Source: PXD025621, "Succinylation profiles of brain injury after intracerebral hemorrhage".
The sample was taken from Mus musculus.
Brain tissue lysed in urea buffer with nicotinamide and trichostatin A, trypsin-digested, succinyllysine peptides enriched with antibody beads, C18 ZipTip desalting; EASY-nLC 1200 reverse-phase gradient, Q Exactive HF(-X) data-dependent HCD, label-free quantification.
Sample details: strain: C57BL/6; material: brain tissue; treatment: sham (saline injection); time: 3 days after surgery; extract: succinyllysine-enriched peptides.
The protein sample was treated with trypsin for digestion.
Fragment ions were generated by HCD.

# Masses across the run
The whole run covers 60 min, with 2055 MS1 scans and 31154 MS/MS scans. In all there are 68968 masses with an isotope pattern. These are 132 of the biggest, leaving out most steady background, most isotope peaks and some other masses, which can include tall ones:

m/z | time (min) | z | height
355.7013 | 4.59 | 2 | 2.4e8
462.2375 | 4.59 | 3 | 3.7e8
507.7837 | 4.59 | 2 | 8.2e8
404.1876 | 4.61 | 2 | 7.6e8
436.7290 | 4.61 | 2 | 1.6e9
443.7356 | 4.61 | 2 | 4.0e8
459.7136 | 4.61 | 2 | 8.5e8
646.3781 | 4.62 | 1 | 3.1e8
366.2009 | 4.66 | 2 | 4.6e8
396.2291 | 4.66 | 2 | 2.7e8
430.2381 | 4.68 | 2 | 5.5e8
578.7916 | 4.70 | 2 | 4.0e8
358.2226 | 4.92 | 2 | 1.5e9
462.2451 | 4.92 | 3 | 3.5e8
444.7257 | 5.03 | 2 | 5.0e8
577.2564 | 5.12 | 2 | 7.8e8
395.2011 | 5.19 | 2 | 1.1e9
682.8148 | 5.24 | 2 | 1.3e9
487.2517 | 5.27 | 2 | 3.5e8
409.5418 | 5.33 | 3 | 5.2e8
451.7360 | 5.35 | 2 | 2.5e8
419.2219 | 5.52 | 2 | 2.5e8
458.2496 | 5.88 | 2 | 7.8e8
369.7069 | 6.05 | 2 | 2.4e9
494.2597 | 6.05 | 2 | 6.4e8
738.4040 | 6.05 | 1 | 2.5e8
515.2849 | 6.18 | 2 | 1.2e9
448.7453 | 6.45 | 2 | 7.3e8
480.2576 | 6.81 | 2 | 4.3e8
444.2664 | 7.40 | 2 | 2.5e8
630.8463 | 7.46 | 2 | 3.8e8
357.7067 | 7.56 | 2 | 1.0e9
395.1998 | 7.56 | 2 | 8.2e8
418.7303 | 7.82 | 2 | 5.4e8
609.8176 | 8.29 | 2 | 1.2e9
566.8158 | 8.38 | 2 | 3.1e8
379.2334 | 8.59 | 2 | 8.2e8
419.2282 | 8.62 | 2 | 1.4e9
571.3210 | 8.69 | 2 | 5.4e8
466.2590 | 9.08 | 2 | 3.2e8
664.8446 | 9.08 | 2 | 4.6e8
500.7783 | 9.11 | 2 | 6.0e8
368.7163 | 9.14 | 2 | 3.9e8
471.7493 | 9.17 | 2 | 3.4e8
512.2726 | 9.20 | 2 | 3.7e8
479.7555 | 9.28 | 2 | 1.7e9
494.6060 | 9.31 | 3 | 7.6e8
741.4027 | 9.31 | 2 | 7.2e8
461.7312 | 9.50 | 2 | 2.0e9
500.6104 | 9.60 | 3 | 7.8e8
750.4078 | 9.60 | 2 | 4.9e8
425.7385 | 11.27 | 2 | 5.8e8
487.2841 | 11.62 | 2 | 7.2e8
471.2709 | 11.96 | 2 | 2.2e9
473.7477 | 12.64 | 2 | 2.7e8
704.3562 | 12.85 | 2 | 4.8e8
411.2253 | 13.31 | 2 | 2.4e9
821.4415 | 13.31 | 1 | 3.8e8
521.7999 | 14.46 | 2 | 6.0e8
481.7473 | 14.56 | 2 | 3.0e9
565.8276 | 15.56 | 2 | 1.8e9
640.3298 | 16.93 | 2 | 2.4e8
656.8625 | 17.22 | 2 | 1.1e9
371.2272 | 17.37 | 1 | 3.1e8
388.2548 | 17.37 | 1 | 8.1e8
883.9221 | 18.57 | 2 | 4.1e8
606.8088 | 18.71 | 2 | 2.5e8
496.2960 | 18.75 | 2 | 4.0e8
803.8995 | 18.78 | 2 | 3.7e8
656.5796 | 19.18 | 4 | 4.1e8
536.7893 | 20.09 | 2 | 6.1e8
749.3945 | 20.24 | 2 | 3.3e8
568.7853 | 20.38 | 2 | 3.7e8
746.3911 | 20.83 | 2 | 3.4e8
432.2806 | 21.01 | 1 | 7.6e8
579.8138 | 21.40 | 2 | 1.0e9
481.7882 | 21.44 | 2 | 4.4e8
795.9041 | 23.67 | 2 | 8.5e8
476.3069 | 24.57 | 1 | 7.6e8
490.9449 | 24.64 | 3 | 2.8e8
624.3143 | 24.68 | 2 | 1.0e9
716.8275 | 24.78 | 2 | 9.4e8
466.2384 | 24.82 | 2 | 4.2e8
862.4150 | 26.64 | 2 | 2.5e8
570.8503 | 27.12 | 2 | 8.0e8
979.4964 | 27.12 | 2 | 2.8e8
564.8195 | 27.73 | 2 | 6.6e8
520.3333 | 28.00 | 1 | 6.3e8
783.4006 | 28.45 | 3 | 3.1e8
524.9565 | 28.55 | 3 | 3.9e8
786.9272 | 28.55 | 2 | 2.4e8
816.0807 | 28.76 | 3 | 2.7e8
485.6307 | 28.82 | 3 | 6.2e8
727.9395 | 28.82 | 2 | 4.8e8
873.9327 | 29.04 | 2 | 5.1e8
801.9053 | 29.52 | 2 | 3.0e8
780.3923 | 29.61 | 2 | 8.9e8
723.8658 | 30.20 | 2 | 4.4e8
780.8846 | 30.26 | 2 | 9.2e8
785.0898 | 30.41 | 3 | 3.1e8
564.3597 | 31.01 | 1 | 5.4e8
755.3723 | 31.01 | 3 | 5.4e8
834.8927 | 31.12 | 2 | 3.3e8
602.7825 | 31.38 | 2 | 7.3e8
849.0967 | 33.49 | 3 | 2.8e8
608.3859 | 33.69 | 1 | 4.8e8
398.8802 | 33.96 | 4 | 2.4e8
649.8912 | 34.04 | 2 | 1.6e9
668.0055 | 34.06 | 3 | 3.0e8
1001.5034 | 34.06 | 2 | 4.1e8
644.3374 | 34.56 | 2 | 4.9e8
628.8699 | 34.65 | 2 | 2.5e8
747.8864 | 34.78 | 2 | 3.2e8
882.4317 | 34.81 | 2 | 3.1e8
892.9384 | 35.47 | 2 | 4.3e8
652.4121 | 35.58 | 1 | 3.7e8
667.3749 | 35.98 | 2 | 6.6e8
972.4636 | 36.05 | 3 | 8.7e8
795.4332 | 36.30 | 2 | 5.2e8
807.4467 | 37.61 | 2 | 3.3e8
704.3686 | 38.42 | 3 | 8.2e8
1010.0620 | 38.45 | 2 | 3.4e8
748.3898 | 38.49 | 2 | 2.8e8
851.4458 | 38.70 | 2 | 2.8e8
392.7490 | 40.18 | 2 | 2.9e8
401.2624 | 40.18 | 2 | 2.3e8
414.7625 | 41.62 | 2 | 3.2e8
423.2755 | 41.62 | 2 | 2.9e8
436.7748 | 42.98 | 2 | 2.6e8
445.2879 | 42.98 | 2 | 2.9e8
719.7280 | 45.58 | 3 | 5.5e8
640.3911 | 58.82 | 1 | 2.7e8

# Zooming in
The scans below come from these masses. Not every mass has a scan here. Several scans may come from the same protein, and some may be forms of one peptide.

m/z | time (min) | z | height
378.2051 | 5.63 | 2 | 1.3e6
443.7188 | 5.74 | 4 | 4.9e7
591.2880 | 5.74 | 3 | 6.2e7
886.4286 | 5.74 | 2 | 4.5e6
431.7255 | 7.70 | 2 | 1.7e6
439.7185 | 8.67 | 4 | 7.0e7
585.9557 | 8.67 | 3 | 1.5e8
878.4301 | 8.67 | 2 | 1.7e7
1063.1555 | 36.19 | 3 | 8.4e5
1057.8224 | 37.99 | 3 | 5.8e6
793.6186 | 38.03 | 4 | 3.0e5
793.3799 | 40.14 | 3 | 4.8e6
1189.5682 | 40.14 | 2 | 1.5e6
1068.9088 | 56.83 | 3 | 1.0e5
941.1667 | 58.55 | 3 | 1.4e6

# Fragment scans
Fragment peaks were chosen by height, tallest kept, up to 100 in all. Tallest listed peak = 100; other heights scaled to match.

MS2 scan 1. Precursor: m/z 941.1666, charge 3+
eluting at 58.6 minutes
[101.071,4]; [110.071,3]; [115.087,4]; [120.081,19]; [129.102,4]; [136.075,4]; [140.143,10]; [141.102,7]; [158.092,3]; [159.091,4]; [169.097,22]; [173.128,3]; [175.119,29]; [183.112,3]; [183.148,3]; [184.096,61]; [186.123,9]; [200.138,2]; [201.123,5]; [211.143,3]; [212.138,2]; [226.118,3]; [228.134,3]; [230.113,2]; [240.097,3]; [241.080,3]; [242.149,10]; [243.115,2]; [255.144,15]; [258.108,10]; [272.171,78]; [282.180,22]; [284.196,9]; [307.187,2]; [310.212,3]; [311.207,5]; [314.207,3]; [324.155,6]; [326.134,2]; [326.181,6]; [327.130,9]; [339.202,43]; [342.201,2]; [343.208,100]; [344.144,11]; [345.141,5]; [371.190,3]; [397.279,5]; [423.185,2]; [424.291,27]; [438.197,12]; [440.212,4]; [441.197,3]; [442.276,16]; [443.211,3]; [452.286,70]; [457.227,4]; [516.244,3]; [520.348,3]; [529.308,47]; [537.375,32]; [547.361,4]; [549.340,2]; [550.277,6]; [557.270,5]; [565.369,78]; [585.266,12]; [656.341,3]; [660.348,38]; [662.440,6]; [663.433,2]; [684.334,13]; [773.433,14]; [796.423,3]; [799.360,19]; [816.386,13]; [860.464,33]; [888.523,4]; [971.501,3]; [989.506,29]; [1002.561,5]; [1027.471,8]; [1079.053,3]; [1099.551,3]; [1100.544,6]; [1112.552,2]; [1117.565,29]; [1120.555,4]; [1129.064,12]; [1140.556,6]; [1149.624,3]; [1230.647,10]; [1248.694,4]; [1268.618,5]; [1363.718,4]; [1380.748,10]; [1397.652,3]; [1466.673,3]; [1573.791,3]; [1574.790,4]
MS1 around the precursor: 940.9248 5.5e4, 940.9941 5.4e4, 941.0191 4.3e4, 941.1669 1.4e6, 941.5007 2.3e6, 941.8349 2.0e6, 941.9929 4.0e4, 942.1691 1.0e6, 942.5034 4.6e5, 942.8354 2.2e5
Peaks accounted for: y3 at 343.208, b6 at 565.369, y2 at 272.171, b5 at 452.286, y5 at 529.308, b4 at 339.202, y6 at 660.348, y8 at 860.464, a6 at 537.375, y10 at 1117.565, y1 at 175.119, y9 at 989.506, a5 at 424.291, b3 at 282.180, b2 at 169.097, immonium F at 120.081, y4 at 442.276, y2-NH3 at 255.144, y7 at 773.433, int. PPENFV at 684.334, y19++ at 1129.064, int. PPEN at 438.197, int. PPENF at 585.266, int. DK(succ) at 344.144, y11 at 1230.647, int. LQ at 242.149, int. QE at 258.108, int. LGI at 284.196, int. QES-H2O at 327.130, a2 at 141.102, y10-NH3 at 1100.544, y10-H2O++ at 550.277, y3-NH3 at 326.181, int. PPE at 324.155, a4 at 311.207, int. SL at 201.123, b10 at 1002.561, int. LGIL at 397.279, int. QES at 345.141, immonium Q at 101.071, y19-NH3++ at 1120.555, b12 at 1248.694, b9 at 888.523, int. DK(succ)L at 457.227, b13 at 1363.718, y13 isotope at 1574.790, b6-H2O at 547.361, b11 at 1149.624, y9-H2O at 971.501, y10-H2O at 1099.551, int. K(succ)L-CO at 314.207, y13 at 1573.791, int. VDK(succ) at 443.211, int. LP at 211.143, b14++ at 796.423, int. SL-H2O at 183.112, int. QE-H2O at 240.097, int. LQE at 371.190, int. LP-CO at 183.148, y1-NH3 at 158.092, int. SL-CO at 173.128, int. QE-CO at 230.113, int. K(succ)L at 342.201
Sequence: PALGILPPENFVDK(succ)LQESLMSVAPR 90%

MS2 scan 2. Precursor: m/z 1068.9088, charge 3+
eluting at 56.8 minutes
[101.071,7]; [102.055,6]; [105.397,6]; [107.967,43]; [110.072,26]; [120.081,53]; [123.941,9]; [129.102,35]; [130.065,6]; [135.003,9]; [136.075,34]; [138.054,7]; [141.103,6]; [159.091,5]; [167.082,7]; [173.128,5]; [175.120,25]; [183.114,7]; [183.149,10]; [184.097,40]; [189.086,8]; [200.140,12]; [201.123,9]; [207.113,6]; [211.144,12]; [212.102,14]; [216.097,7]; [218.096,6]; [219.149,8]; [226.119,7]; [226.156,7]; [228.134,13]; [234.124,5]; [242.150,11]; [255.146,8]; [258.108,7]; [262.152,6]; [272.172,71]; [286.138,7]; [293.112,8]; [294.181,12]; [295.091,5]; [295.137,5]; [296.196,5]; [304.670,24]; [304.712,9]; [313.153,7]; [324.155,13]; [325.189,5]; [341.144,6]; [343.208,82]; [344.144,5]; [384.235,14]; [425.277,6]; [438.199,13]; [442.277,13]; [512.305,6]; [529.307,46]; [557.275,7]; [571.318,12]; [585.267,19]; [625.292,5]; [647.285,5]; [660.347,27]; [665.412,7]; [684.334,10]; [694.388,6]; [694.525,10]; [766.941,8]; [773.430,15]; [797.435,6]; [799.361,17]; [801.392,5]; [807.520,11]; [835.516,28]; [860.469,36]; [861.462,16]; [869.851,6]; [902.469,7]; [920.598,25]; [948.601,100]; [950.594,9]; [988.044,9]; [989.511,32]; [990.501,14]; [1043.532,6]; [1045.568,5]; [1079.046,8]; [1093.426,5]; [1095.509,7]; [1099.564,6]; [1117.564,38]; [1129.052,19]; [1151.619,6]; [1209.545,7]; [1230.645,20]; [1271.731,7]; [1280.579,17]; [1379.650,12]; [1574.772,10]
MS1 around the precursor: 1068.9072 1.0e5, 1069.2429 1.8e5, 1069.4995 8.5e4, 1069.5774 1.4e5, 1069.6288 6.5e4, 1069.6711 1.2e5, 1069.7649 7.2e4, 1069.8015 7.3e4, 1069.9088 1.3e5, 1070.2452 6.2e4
Relative to scan 1, this peptide measures about 383.23 Da heavier. The peaks in common include that scan's y5, y6, y7, y8, y9, y10, y11 and y19++. Moved by the same mass, divided by the ion's charge: scan 1's b3 to 665.412 (b6 here), b5 to 835.516 (b8 here), b6 to 948.601 (b9 here), b9 to 1271.731 (b12 here), b14++ to 988.044 (b17++ here).
Peaks accounted for: b9 at 948.601, y3 at 343.208, y2 at 272.172, immonium F at 120.081, y5 at 529.307, y10 at 1117.564, y8 at 860.469, y9 at 989.511, b8 at 835.516, y6 at 660.347, a9 at 920.598, y1 at 175.120, y11 at 1230.645, y19++ at 1129.052, int. PPENF at 585.267, y7 at 773.430, b3 at 384.235, b2 at 228.134, int. PPE at 324.155, y4 at 442.277, int. PPEN at 438.199, int. LP at 211.144, a2 at 200.140, int. LQ at 242.150, a8 at 807.520, int. LP-CO at 183.149, int. PPENFV at 684.334, int. SL at 201.123, b17++ at 988.044, b14++ at 766.941, y2-NH3 at 255.146, int. SL-H2O at 183.114, int. QE at 258.108, b12 at 1271.731, b6 at 665.412, immonium Q at 101.071, int. PEN at 341.144, immonium E at 102.055, y10-H2O at 1099.564, int. SL-CO at 173.128, int. DK(succ) at 344.144
Sequence: INRPALGILPPENFVDK(succ)LQESLMSVAPR 90%

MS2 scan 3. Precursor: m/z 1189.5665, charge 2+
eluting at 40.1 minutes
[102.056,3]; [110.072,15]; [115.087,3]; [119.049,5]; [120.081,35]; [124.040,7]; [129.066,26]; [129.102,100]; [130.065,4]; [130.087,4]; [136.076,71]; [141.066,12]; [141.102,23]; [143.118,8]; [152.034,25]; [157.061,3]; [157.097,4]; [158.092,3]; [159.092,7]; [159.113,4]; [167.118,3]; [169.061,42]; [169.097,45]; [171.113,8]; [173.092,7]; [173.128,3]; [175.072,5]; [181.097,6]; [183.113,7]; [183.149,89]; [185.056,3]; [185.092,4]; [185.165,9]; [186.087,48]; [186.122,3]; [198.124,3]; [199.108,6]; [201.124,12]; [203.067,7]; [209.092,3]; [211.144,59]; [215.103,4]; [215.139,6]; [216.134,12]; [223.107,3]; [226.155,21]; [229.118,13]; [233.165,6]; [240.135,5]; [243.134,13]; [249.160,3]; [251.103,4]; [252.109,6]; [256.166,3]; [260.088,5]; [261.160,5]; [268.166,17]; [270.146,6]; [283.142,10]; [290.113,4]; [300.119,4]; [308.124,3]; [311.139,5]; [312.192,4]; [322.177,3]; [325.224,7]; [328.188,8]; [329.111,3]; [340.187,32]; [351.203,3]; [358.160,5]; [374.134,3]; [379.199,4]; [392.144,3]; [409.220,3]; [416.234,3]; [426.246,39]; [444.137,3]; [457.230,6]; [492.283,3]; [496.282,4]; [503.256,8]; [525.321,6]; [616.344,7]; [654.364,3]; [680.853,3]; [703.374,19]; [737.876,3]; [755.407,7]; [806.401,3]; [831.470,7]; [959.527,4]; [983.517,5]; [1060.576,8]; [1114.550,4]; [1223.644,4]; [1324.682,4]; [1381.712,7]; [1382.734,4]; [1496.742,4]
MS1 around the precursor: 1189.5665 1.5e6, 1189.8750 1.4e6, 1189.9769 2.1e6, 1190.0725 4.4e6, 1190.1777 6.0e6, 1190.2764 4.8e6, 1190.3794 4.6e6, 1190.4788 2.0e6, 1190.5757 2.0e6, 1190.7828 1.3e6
Peaks accounted for: immonium Y at 136.076, y4 at 426.246, immonium F at 120.081, b3 at 328.188, y7 at 755.407, y12 at 1381.712, y5 at 525.321, b4 at 457.230, y8 at 983.517, y11 at 1324.682, y13 at 1496.742, b2 at 215.103, y9 at 1114.550, y1-NH3 at 158.092, y6 at 654.364, y4-NH3 at 409.220, immonium E at 102.056
Sequence: VDIEFDYDGPLMK(succ)TEVPGPR 99%

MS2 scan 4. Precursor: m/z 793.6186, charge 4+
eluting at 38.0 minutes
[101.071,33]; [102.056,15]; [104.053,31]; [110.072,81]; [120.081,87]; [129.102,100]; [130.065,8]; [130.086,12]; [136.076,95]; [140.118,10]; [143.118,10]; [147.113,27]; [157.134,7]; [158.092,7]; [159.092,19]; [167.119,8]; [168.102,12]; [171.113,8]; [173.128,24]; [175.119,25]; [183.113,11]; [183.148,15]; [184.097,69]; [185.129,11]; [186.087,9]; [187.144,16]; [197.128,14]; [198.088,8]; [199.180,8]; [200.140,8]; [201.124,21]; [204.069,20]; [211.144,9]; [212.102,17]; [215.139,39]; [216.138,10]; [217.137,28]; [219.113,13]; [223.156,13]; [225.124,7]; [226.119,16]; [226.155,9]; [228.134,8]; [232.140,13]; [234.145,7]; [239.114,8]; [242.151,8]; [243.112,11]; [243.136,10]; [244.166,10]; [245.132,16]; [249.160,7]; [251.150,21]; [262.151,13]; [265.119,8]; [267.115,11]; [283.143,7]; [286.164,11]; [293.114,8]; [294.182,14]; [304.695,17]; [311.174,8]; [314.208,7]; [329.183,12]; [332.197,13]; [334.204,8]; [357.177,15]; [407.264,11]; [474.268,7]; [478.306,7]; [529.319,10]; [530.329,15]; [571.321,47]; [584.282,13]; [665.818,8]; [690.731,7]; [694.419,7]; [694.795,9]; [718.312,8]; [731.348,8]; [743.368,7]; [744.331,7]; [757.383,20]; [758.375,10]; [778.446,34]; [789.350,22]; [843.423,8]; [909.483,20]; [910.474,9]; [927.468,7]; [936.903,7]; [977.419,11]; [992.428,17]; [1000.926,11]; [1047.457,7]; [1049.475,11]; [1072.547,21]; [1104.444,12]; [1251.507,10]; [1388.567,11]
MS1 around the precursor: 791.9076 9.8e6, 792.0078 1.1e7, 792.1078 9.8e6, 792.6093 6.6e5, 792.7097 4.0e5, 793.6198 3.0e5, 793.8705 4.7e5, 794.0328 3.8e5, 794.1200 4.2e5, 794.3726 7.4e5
Peaks accounted for: immonium Y at 136.076, immonium F at 120.081, immonium H at 110.072, a2 at 215.139, immonium Q at 101.071, immonium M at 104.053, y1 at 175.119, prec-NH3++++ at 789.350, y16-NH3++ at 992.428, a1 at 102.056, y2 at 262.151, b4-H2O at 584.282, y8 at 1104.444, int. LNT at 329.183, y10 at 1388.567, y16++ at 1000.926, b2 at 243.136, y9 at 1251.507, y10++ at 694.795, b6 at 843.423, int. LNT-H2O at 311.174, b2-H2O at 225.124, y1-NH3 at 158.092, y15++ at 936.903, y11++ at 744.331
Sequence: ELMK(succ)QLNTIQNAEAVHFFC(cam)NYEESR 90%

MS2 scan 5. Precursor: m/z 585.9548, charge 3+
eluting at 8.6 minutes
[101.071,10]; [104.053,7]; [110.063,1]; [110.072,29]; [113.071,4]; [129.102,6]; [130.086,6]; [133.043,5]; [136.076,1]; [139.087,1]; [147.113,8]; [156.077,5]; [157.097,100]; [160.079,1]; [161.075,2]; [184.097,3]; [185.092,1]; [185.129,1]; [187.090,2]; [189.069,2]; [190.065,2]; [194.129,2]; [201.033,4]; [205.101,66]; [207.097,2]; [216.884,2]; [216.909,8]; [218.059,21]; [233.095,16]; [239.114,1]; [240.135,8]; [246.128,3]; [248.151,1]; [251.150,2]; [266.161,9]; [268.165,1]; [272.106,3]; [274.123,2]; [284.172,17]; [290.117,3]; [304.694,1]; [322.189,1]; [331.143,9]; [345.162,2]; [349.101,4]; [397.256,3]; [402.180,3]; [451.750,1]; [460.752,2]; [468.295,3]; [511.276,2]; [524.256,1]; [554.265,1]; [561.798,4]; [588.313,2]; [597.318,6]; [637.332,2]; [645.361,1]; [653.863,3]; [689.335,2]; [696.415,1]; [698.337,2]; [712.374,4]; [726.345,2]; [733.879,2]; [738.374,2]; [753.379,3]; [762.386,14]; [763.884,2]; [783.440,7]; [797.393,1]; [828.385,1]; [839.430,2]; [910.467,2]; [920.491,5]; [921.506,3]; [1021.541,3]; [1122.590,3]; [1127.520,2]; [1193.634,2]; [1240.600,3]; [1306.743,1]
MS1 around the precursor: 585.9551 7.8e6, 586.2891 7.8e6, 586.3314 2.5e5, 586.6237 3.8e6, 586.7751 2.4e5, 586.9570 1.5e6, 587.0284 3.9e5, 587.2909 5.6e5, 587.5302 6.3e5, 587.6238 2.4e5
Peaks accounted for: a2 at 205.101, immonium H at 110.072, int. GC(cam) at 218.059, y2 at 284.172, b2 at 233.095, y13++ at 762.386, y2-H2O at 266.161, int. GC(cam)L at 331.143, y1 at 147.113, immonium M at 104.053, y6 at 783.440, y1-H2O at 129.102, y10++ at 597.318, y1-NH3 at 130.086, y7 at 920.491, immonium C(cam) at 133.043, y9++ at 561.798, int. MGC(cam) at 349.101, int. C(cam)L-CO at 246.128, b3 at 290.117, y11++ at 653.863, int. GC(cam)LA at 402.180, y9 at 1122.590, y8 at 1021.541, y13-H2O++ at 753.379, y4 at 468.295, y3 at 397.256, b3-H2O at 272.106, int. GC(cam)-CO at 190.065, y7++ at 460.752, int. MG-CO at 161.075, y10 at 1193.634, int. IH at 251.150, y8++ at 511.276, int. C(cam)L at 274.123, int. MG at 189.069, y10-H2O++ at 588.313, int. C(cam)LA at 345.162, y12++ at 733.879, int. LA at 185.129, int. TH at 239.114, y7-H2O++ at 451.750, y5 at 696.415, int. AIH at 322.189
Sequence: TMGC(cam)LATTHSK(succ)AIHK 99%

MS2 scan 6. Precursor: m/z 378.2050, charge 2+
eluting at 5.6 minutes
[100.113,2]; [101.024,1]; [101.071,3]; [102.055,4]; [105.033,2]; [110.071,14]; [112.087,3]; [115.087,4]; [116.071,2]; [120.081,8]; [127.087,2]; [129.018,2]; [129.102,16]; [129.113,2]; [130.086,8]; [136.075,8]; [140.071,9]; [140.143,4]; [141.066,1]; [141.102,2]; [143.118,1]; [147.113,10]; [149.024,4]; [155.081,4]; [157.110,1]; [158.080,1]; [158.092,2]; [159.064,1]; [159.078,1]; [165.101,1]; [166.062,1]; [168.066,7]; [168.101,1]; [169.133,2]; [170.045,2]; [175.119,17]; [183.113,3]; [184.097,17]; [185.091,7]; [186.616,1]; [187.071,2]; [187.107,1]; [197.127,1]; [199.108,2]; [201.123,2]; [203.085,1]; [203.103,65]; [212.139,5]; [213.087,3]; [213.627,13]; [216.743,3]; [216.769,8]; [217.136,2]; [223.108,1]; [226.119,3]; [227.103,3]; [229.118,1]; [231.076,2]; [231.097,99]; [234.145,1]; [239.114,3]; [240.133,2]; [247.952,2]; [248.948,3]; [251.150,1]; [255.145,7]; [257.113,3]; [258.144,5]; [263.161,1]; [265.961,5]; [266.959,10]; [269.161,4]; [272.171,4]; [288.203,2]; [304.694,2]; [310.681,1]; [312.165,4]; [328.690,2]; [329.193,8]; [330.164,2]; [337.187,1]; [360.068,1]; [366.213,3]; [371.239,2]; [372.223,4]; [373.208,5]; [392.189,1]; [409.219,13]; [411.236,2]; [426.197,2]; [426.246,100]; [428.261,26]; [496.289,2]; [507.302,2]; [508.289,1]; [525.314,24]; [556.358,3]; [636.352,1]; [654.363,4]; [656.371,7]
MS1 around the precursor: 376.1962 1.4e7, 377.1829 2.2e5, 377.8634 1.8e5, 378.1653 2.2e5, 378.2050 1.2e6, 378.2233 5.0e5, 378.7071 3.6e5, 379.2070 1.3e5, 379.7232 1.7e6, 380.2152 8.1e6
Relative to scan 3, the neutral mass is about 1622.72 Da lighter. Recurring here: that scan's y4, y5 and y6.
Peaks accounted for: y4 at 426.246, b2 at 231.097, a2 at 203.103, y5 at 525.314, y1 at 175.119, y4++ at 213.627, y4-NH3 at 409.219, y3 at 329.193, y2-NH3 at 255.145, int. PG at 155.081, immonium E at 102.055, y3-NH3 at 312.165, y2 at 272.171, y6 at 654.363, immonium R-NH3 at 112.087, b2-H2O at 213.087, b3 at 330.164, y1-NH3 at 158.092, int. VP-CO at 169.133, int. EV-CO at 201.123, immonium R at 129.113, int. PG-CO at 127.087, y1-H2O at 157.110, y5-NH3 at 508.289, y5++ at 263.161, int. VP at 197.127, y6-H2O at 636.352, int. EV at 229.118
Sequence: TEVPGPR 99%

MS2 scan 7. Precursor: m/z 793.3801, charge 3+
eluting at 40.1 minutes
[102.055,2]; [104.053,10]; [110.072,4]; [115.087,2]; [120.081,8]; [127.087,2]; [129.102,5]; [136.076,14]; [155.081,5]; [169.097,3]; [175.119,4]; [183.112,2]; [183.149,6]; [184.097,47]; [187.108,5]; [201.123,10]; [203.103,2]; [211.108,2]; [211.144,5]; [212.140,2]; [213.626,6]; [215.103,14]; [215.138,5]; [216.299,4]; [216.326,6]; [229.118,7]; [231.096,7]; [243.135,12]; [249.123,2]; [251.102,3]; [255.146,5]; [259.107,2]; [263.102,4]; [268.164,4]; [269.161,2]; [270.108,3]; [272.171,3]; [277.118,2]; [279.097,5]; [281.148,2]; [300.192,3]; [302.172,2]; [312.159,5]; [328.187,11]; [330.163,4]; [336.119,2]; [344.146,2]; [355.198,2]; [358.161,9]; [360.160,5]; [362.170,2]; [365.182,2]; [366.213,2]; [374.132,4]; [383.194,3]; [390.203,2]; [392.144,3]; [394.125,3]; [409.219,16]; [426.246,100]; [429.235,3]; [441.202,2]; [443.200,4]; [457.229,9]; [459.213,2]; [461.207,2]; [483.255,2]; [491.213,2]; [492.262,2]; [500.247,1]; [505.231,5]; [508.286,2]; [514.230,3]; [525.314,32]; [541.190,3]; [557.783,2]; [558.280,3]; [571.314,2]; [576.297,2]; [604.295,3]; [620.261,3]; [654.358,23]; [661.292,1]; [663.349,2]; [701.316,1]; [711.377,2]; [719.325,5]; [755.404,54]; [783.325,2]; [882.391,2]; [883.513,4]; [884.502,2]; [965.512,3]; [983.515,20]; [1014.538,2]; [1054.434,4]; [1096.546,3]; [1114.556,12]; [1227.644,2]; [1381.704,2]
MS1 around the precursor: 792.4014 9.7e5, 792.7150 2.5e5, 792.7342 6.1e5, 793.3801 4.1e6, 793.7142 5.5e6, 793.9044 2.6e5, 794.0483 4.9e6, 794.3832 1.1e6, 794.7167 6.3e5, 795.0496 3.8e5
The same neutral mass as scan 3, at another charge and at about the same time. Recurring here: scan 3's b4, y4, y5, y6, y7, y8, y9 and y12.
Peaks accounted for: y4 at 426.246, y7 at 755.404, y5 at 525.314, y6 at 654.358, y8 at 983.515, y4-NH3 at 409.219, b2 at 215.103, immonium Y at 136.076, y9 at 1114.556, int. IE at 243.135, b3 at 328.187, int. DI-CO at 201.123, immonium M at 104.053, int. DIE at 358.161, b4 at 457.229, immonium F at 120.081, int. DI at 229.118, int. TE at 231.096, y4++ at 213.626, int. PL-CO at 183.149, int. MK(succ) at 360.160, a2 at 187.108, int. IE-CO at 215.138, int. GP at 155.081, int. PL at 211.144, y2-NH3 at 255.146, b6 at 719.325, int. DIEF at 505.231, int. DY at 279.097, b9 at 1054.434, int. K(succ)T at 330.163, int. GPL at 268.164, int. FD at 263.102, y1 at 175.119, int. EFD-H2O at 374.132, int. EFD at 392.144, y8-H2O at 965.512, int. FDYD at 541.190, y9-H2O at 1096.546, int. DY-CO at 251.102, int. DGPL at 383.194, y2 at 272.171, b5 at 604.295, int. K(succ)TEV at 558.280, a4 at 429.235, int. DGP at 270.108, a3 at 300.192, int. DYD at 394.125, int. TE-CO at 203.103, immonium E at 102.055, int. EF at 277.118, y8++ at 492.262, int. EF-CO at 249.123, y9++ at 557.783, int. GP-CO at 127.087, y8-H2O++ at 483.255, int. EF-H2O at 259.107, int. IEF at 390.203, y12 at 1381.704, int. YDG at 336.119, int. MK(succ)T at 461.207, y10 at 1227.644, y5-NH3 at 508.286, b7 at 882.391, int. K(succ)T-CO at 302.172, b6-H2O at 701.316
Sequence: VDIEFDYDGPLMK(succ)TEVPGPR 99%

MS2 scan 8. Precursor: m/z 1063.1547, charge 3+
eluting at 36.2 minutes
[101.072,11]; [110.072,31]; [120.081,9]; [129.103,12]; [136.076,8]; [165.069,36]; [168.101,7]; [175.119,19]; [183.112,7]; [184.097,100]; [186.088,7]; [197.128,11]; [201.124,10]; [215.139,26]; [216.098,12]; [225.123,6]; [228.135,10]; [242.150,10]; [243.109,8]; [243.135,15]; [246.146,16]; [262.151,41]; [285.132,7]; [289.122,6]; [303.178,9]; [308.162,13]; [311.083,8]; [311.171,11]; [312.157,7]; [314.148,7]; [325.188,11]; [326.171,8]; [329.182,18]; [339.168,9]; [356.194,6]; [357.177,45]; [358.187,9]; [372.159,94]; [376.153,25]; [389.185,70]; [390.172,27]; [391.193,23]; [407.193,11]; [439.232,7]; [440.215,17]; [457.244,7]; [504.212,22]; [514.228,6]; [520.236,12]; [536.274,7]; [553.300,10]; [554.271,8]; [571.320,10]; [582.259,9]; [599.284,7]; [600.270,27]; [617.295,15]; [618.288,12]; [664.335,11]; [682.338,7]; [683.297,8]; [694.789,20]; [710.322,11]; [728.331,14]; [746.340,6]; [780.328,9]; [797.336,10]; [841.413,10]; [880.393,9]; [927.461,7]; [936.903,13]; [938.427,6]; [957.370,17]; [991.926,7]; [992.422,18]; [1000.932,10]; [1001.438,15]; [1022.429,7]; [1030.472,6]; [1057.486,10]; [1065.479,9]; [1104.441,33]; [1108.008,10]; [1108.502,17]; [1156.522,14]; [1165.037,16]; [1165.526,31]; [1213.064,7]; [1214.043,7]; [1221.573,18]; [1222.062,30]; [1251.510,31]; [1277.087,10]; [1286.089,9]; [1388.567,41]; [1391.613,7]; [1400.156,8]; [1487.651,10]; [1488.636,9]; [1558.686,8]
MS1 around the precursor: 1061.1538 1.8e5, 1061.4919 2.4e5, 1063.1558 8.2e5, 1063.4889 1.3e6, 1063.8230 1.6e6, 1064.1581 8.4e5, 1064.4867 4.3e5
Against scan 4, this peptide measures about 16.00 Da heavier. Recurring here: scan 4's y1, y2, y8, y9, y10, y10++, y15++ and y16++.
Peaks accounted for: b3-H2O at 372.159, int. K(succ)Q at 357.177, y10 at 1388.567, y2 at 262.151, y8 at 1104.441, y9 at 1251.510, immonium H at 110.072, b3 at 390.172, b4-H2O at 600.270, a2 at 215.139, int. M(ox)K(succ) at 376.153, y3 at 391.193, int. M(ox)K(succ)Q at 504.212, y10++ at 694.789, y1 at 175.119, y16-NH3++ at 992.422, int. LNT at 329.182, y20++ at 1221.573, y7 at 957.370, y18++ isotope at 1108.502, y19++ at 1165.037, y16++ isotope at 1001.438, b2 at 243.135, int. LM(ox)K(succ)Q at 617.295, b5-H2O at 728.331, y19-NH3++ at 1156.522, y15++ at 936.903, y4 at 520.236, int. NT at 216.098, b4 at 618.288, int. LNT-H2O at 311.171, immonium Q at 101.072, y18++ at 1108.008, int. LN at 228.135, y6 at 797.336, y17++ at 1057.486, int. QL at 242.150, y11 at 1487.651, b6-H2O at 841.413, y16++ at 1000.932, y21-NH3++ at 1277.087, immonium F at 120.081, y6-NH3 at 780.328, y12 at 1558.686, b3-CH4SO at 326.171, int. QN at 243.109, y5 at 683.297, immonium Y at 136.076, int. NA at 186.088, y20-NH3++ at 1213.064, int. QLNT at 457.244, int. QNA at 314.148, y16-H2O++ at 991.926, b5-CH4SO at 682.338, b2-H2O at 225.123, int. QLN at 356.194, b5 at 746.340
Sequence: ELM(ox)K(succ)QLNTIQNAEAVHFFC(cam)NYEESR 99%

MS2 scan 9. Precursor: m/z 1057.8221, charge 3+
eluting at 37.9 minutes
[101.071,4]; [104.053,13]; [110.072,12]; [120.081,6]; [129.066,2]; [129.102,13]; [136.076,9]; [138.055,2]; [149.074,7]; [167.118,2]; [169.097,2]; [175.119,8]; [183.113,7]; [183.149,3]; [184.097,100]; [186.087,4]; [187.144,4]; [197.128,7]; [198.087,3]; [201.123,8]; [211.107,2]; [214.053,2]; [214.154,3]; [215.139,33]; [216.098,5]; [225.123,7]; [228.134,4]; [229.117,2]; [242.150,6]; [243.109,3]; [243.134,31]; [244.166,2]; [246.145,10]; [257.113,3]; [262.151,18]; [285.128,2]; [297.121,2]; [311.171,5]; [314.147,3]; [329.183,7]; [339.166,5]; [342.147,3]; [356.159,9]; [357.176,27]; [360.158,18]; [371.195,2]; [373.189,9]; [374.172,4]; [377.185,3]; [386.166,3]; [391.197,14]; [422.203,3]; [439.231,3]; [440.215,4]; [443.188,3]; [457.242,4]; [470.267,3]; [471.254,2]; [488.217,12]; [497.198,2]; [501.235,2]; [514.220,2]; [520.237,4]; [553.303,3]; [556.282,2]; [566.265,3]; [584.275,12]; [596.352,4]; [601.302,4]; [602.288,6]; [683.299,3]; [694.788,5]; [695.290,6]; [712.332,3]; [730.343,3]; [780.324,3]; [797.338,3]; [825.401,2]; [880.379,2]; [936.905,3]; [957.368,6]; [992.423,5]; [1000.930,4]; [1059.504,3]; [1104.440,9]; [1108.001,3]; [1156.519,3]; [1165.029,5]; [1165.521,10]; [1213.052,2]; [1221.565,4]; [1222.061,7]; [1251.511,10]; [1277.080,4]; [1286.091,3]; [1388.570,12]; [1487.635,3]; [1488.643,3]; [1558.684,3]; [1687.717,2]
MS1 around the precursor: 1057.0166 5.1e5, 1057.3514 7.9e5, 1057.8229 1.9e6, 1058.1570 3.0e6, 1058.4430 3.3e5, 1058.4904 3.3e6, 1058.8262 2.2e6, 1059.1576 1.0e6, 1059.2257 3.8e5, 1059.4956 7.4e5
Same neutral mass as scan 4, at another charge and at about the same time. Recurring here: scan 4's y1, y2, y8, y9, y10, y10++, y15++ and y16++.
Peaks accounted for: a2 at 215.139, b2 at 243.134, int. K(succ)Q at 357.176, y2 at 262.151, int. MK(succ) at 360.158, y3 at 391.197, immonium M at 104.053, immonium H at 110.072, y10 at 1388.570, int. MK(succ)Q at 488.217, b4-H2O at 584.275, y9 at 1251.511, y19++ isotope at 1165.521, y8 at 1104.440, immonium Y at 136.076, y1 at 175.119, b2-H2O at 225.123, y20++ isotope at 1222.061, int. LNT at 329.183, immonium F at 120.081, b4 at 602.288, y7 at 957.368, int. QL at 242.150, y10++ isotope at 695.290, int. LNT-H2O at 311.171, y16-NH3++ at 992.423, y10++ at 694.788, y19++ at 1165.029, int. NT at 216.098, immonium Q at 101.071, int. LN at 228.134, y4 at 520.237, int. NA at 186.087, y20++ at 1221.565, int. QLNT at 457.242, y21-NH3++ at 1277.080, b3 at 374.172, y16++ at 1000.930, int. LMK(succ)Q at 601.302, int. QNA at 314.147, y6 at 797.338, y18++ at 1108.001, y5 at 683.299, y15++ at 936.905, int. QN at 243.109, y11 isotope at 1488.643, y12 at 1558.684, b5 at 730.343, int. QNAE at 443.188, y6-NH3 at 780.324, int. NT-H2O at 198.087, b5-H2O at 712.332, int. NAEA at 386.166, int. QL-CO at 214.154, y11 at 1487.635, y20-NH3++ at 1213.052, int. AEAV at 371.195, y13 at 1687.717
Sequence: ELMK(succ)QLNTIQNAEAVHFFC(cam)NYEESR 99%

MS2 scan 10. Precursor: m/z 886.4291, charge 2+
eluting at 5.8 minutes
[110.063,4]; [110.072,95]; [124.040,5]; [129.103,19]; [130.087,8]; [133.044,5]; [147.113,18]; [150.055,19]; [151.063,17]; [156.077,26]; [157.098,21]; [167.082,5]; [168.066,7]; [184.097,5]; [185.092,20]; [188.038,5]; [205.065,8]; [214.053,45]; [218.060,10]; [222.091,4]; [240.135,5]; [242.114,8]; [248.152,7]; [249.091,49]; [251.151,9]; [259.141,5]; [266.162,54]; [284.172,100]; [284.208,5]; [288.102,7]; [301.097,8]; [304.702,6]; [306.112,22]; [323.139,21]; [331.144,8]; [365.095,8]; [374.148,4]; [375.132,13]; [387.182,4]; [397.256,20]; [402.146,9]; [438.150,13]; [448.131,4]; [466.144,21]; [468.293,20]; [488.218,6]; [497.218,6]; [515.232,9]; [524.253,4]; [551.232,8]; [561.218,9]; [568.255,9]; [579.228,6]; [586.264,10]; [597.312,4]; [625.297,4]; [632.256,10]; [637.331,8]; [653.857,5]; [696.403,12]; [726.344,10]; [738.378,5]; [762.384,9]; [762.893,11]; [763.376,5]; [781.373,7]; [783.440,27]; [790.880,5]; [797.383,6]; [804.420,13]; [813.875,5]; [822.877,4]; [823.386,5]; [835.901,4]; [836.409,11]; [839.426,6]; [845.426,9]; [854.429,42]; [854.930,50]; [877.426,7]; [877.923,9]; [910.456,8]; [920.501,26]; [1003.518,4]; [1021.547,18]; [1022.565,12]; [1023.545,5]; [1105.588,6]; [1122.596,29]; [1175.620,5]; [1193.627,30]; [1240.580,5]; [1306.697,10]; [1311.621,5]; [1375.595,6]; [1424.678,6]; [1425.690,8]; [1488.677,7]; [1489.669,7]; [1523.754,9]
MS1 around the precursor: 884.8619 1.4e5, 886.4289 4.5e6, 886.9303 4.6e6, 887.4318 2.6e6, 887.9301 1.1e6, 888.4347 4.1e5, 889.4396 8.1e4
Relative to scan 5, this peptide measures about 16.00 Da heavier. Recurring here: scan 5's y6, y7, y8, y9, y10, y10++, y11++ and y13++. Shifted by that mass: scan 5's b2 to 249.091, b3 to 306.112.
Peaks accounted for: y2 at 284.172, immonium H at 110.072, y2-H2O at 266.162, prec-CH4SO++ isotope at 854.930, b2 at 249.091, prec-CH4SO++ at 854.429, y10 at 1193.627, y9 at 1122.596, y6 at 783.440, y7 at 920.501, b3 at 306.112, b4 at 466.144, b2-CH4SO at 185.092, y3 at 397.256, y4 at 468.293, y1-H2O at 129.103, y1 at 147.113, y8 at 1021.547, a4 at 438.150, y5 at 696.403, b6-H2O at 632.256, int. GC(cam) at 218.060, y11 at 1306.697, b6-CH4SO at 586.264, prec-NH3++ at 877.923, b4-CH4SO at 402.146, b5-CH4SO at 515.232, y13++ at 762.384, y13 at 1523.754, b5-H2O at 561.218, int. IH at 251.151, b13-CH4SO isotope at 1425.690, y1-NH3 at 130.087, a5 at 551.232, b3-CH4SO at 242.114, int. GC(cam)L at 331.144, int. M(ox)GC(cam) at 365.095, int. M(ox)G at 205.065, b13 isotope at 1489.669, b13 at 1488.677, b3-H2O at 288.102, prec-H2O++ at 877.426, b5 at 579.228, b13-CH4SO at 1424.678, b12 at 1375.595, y11++ at 653.857, immonium C(cam) at 133.044, y10-H2O at 1175.620, b4-H2O at 448.131, y10++ at 597.312, y8-H2O at 1003.518, y14++ at 835.901
Sequence: TM(ox)GC(cam)LATTHSK(succ)AIHK 99%

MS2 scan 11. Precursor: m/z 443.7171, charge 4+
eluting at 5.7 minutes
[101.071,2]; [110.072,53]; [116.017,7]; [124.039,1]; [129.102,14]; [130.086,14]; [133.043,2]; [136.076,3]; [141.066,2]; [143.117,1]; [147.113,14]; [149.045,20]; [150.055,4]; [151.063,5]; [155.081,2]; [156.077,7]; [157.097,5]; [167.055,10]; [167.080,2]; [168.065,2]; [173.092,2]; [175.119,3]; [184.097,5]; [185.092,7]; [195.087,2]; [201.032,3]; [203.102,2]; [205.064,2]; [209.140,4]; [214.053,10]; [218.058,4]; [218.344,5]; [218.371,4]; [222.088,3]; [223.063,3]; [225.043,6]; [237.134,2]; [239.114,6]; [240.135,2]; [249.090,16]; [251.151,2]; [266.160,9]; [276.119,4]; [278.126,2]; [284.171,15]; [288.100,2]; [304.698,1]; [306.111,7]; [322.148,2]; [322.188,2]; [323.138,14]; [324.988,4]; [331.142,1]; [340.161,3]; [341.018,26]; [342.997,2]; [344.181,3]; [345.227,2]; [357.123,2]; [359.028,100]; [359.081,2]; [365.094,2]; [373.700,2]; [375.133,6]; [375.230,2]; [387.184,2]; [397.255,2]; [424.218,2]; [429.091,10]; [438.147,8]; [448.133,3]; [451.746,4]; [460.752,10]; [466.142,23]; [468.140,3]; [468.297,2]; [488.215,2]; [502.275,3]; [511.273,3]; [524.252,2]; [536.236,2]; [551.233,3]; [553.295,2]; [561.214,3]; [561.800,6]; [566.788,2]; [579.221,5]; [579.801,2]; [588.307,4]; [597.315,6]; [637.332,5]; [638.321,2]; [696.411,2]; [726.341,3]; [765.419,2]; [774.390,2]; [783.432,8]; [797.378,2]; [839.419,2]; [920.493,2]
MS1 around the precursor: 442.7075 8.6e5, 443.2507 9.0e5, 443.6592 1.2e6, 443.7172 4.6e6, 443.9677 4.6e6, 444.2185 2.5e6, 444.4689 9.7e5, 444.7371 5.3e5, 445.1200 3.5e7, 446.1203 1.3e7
The same neutral mass as scan 10, at another charge and at about the same time. The peaks in common include scan 10's y1, y2, y3, y4, y5, y6, y7 and y10++.
Peaks accounted for: immonium H at 110.072, b4 at 466.142, b2 at 249.090, y2 at 284.171, y1-NH3 at 130.086, y1 at 147.113, y1-H2O at 129.102, y7++ at 460.752, y2-H2O at 266.160, a4 at 438.147, y6 at 783.432, b2-CH4SO at 185.092, b3 at 306.111, y10++ at 597.315, y9++ at 561.800, b5 at 579.221, y7-H2O++ at 451.746, y10-H2O++ at 588.307, a5 at 551.233, y8++ at 511.273, int. TTH at 340.161, y8-H2O++ at 502.275, b5-H2O at 561.214, b4-H2O at 448.133, immonium C(cam) at 133.043, int. TTH-H2O at 322.148, int. M(ox)GC(cam) at 365.094, y4 at 468.297, y7 at 920.493, b3-H2O at 288.100, int. AIH at 322.188, y3 at 397.255, int. SK(succ)A at 387.184, y6-H2O at 765.419, y5 at 696.411, int. GC(cam)L at 331.142
Sequence: TM(ox)GC(cam)LATTHSK(succ)AIHK 99%

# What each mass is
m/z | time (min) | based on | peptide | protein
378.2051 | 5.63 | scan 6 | TEVPGPR | Abat
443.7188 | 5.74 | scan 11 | TM(ox)GC(cam)LATTHSK(succ)AIHK | Abat
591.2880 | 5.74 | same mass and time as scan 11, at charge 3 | TM(ox)GC(cam)LATTHSK(succ)AIHK | Abat
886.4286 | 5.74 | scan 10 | TM(ox)GC(cam)LATTHSK(succ)AIHK | Abat
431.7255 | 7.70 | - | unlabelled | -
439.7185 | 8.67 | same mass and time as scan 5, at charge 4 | TMGC(cam)LATTHSK(succ)AIHK | Abat
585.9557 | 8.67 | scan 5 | TMGC(cam)LATTHSK(succ)AIHK | Abat
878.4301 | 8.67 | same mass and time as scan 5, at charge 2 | TMGC(cam)LATTHSK(succ)AIHK | Abat
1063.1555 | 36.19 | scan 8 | ELM(ox)K(succ)QLNTIQNAEAVHFFC(cam)NYEESR | Abat
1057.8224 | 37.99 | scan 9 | ELMK(succ)QLNTIQNAEAVHFFC(cam)NYEESR | Abat
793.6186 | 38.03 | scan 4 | ELMK(succ)QLNTIQNAEAVHFFC(cam)NYEESR | Abat
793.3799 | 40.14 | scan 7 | VDIEFDYDGPLMK(succ)TEVPGPR | Abat
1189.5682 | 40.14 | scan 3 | VDIEFDYDGPLMK(succ)TEVPGPR | Abat
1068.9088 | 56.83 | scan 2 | INRPALGILPPENFVDK(succ)LQESLMSVAPR | Abat
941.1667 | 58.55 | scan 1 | PALGILPPENFVDK(succ)LQESLMSVAPR | Abat

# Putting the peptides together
- Scans 1, 2, 3, 4, 5, 6, 7, 8, 9, 10 and 11: 6 peptides of 4-aminobutyrate aminotransferase, mitochondrial (Abat, P61922). These scans cover residues 35-54, 57-81, 126-153 and 221-235 of its 500 residues.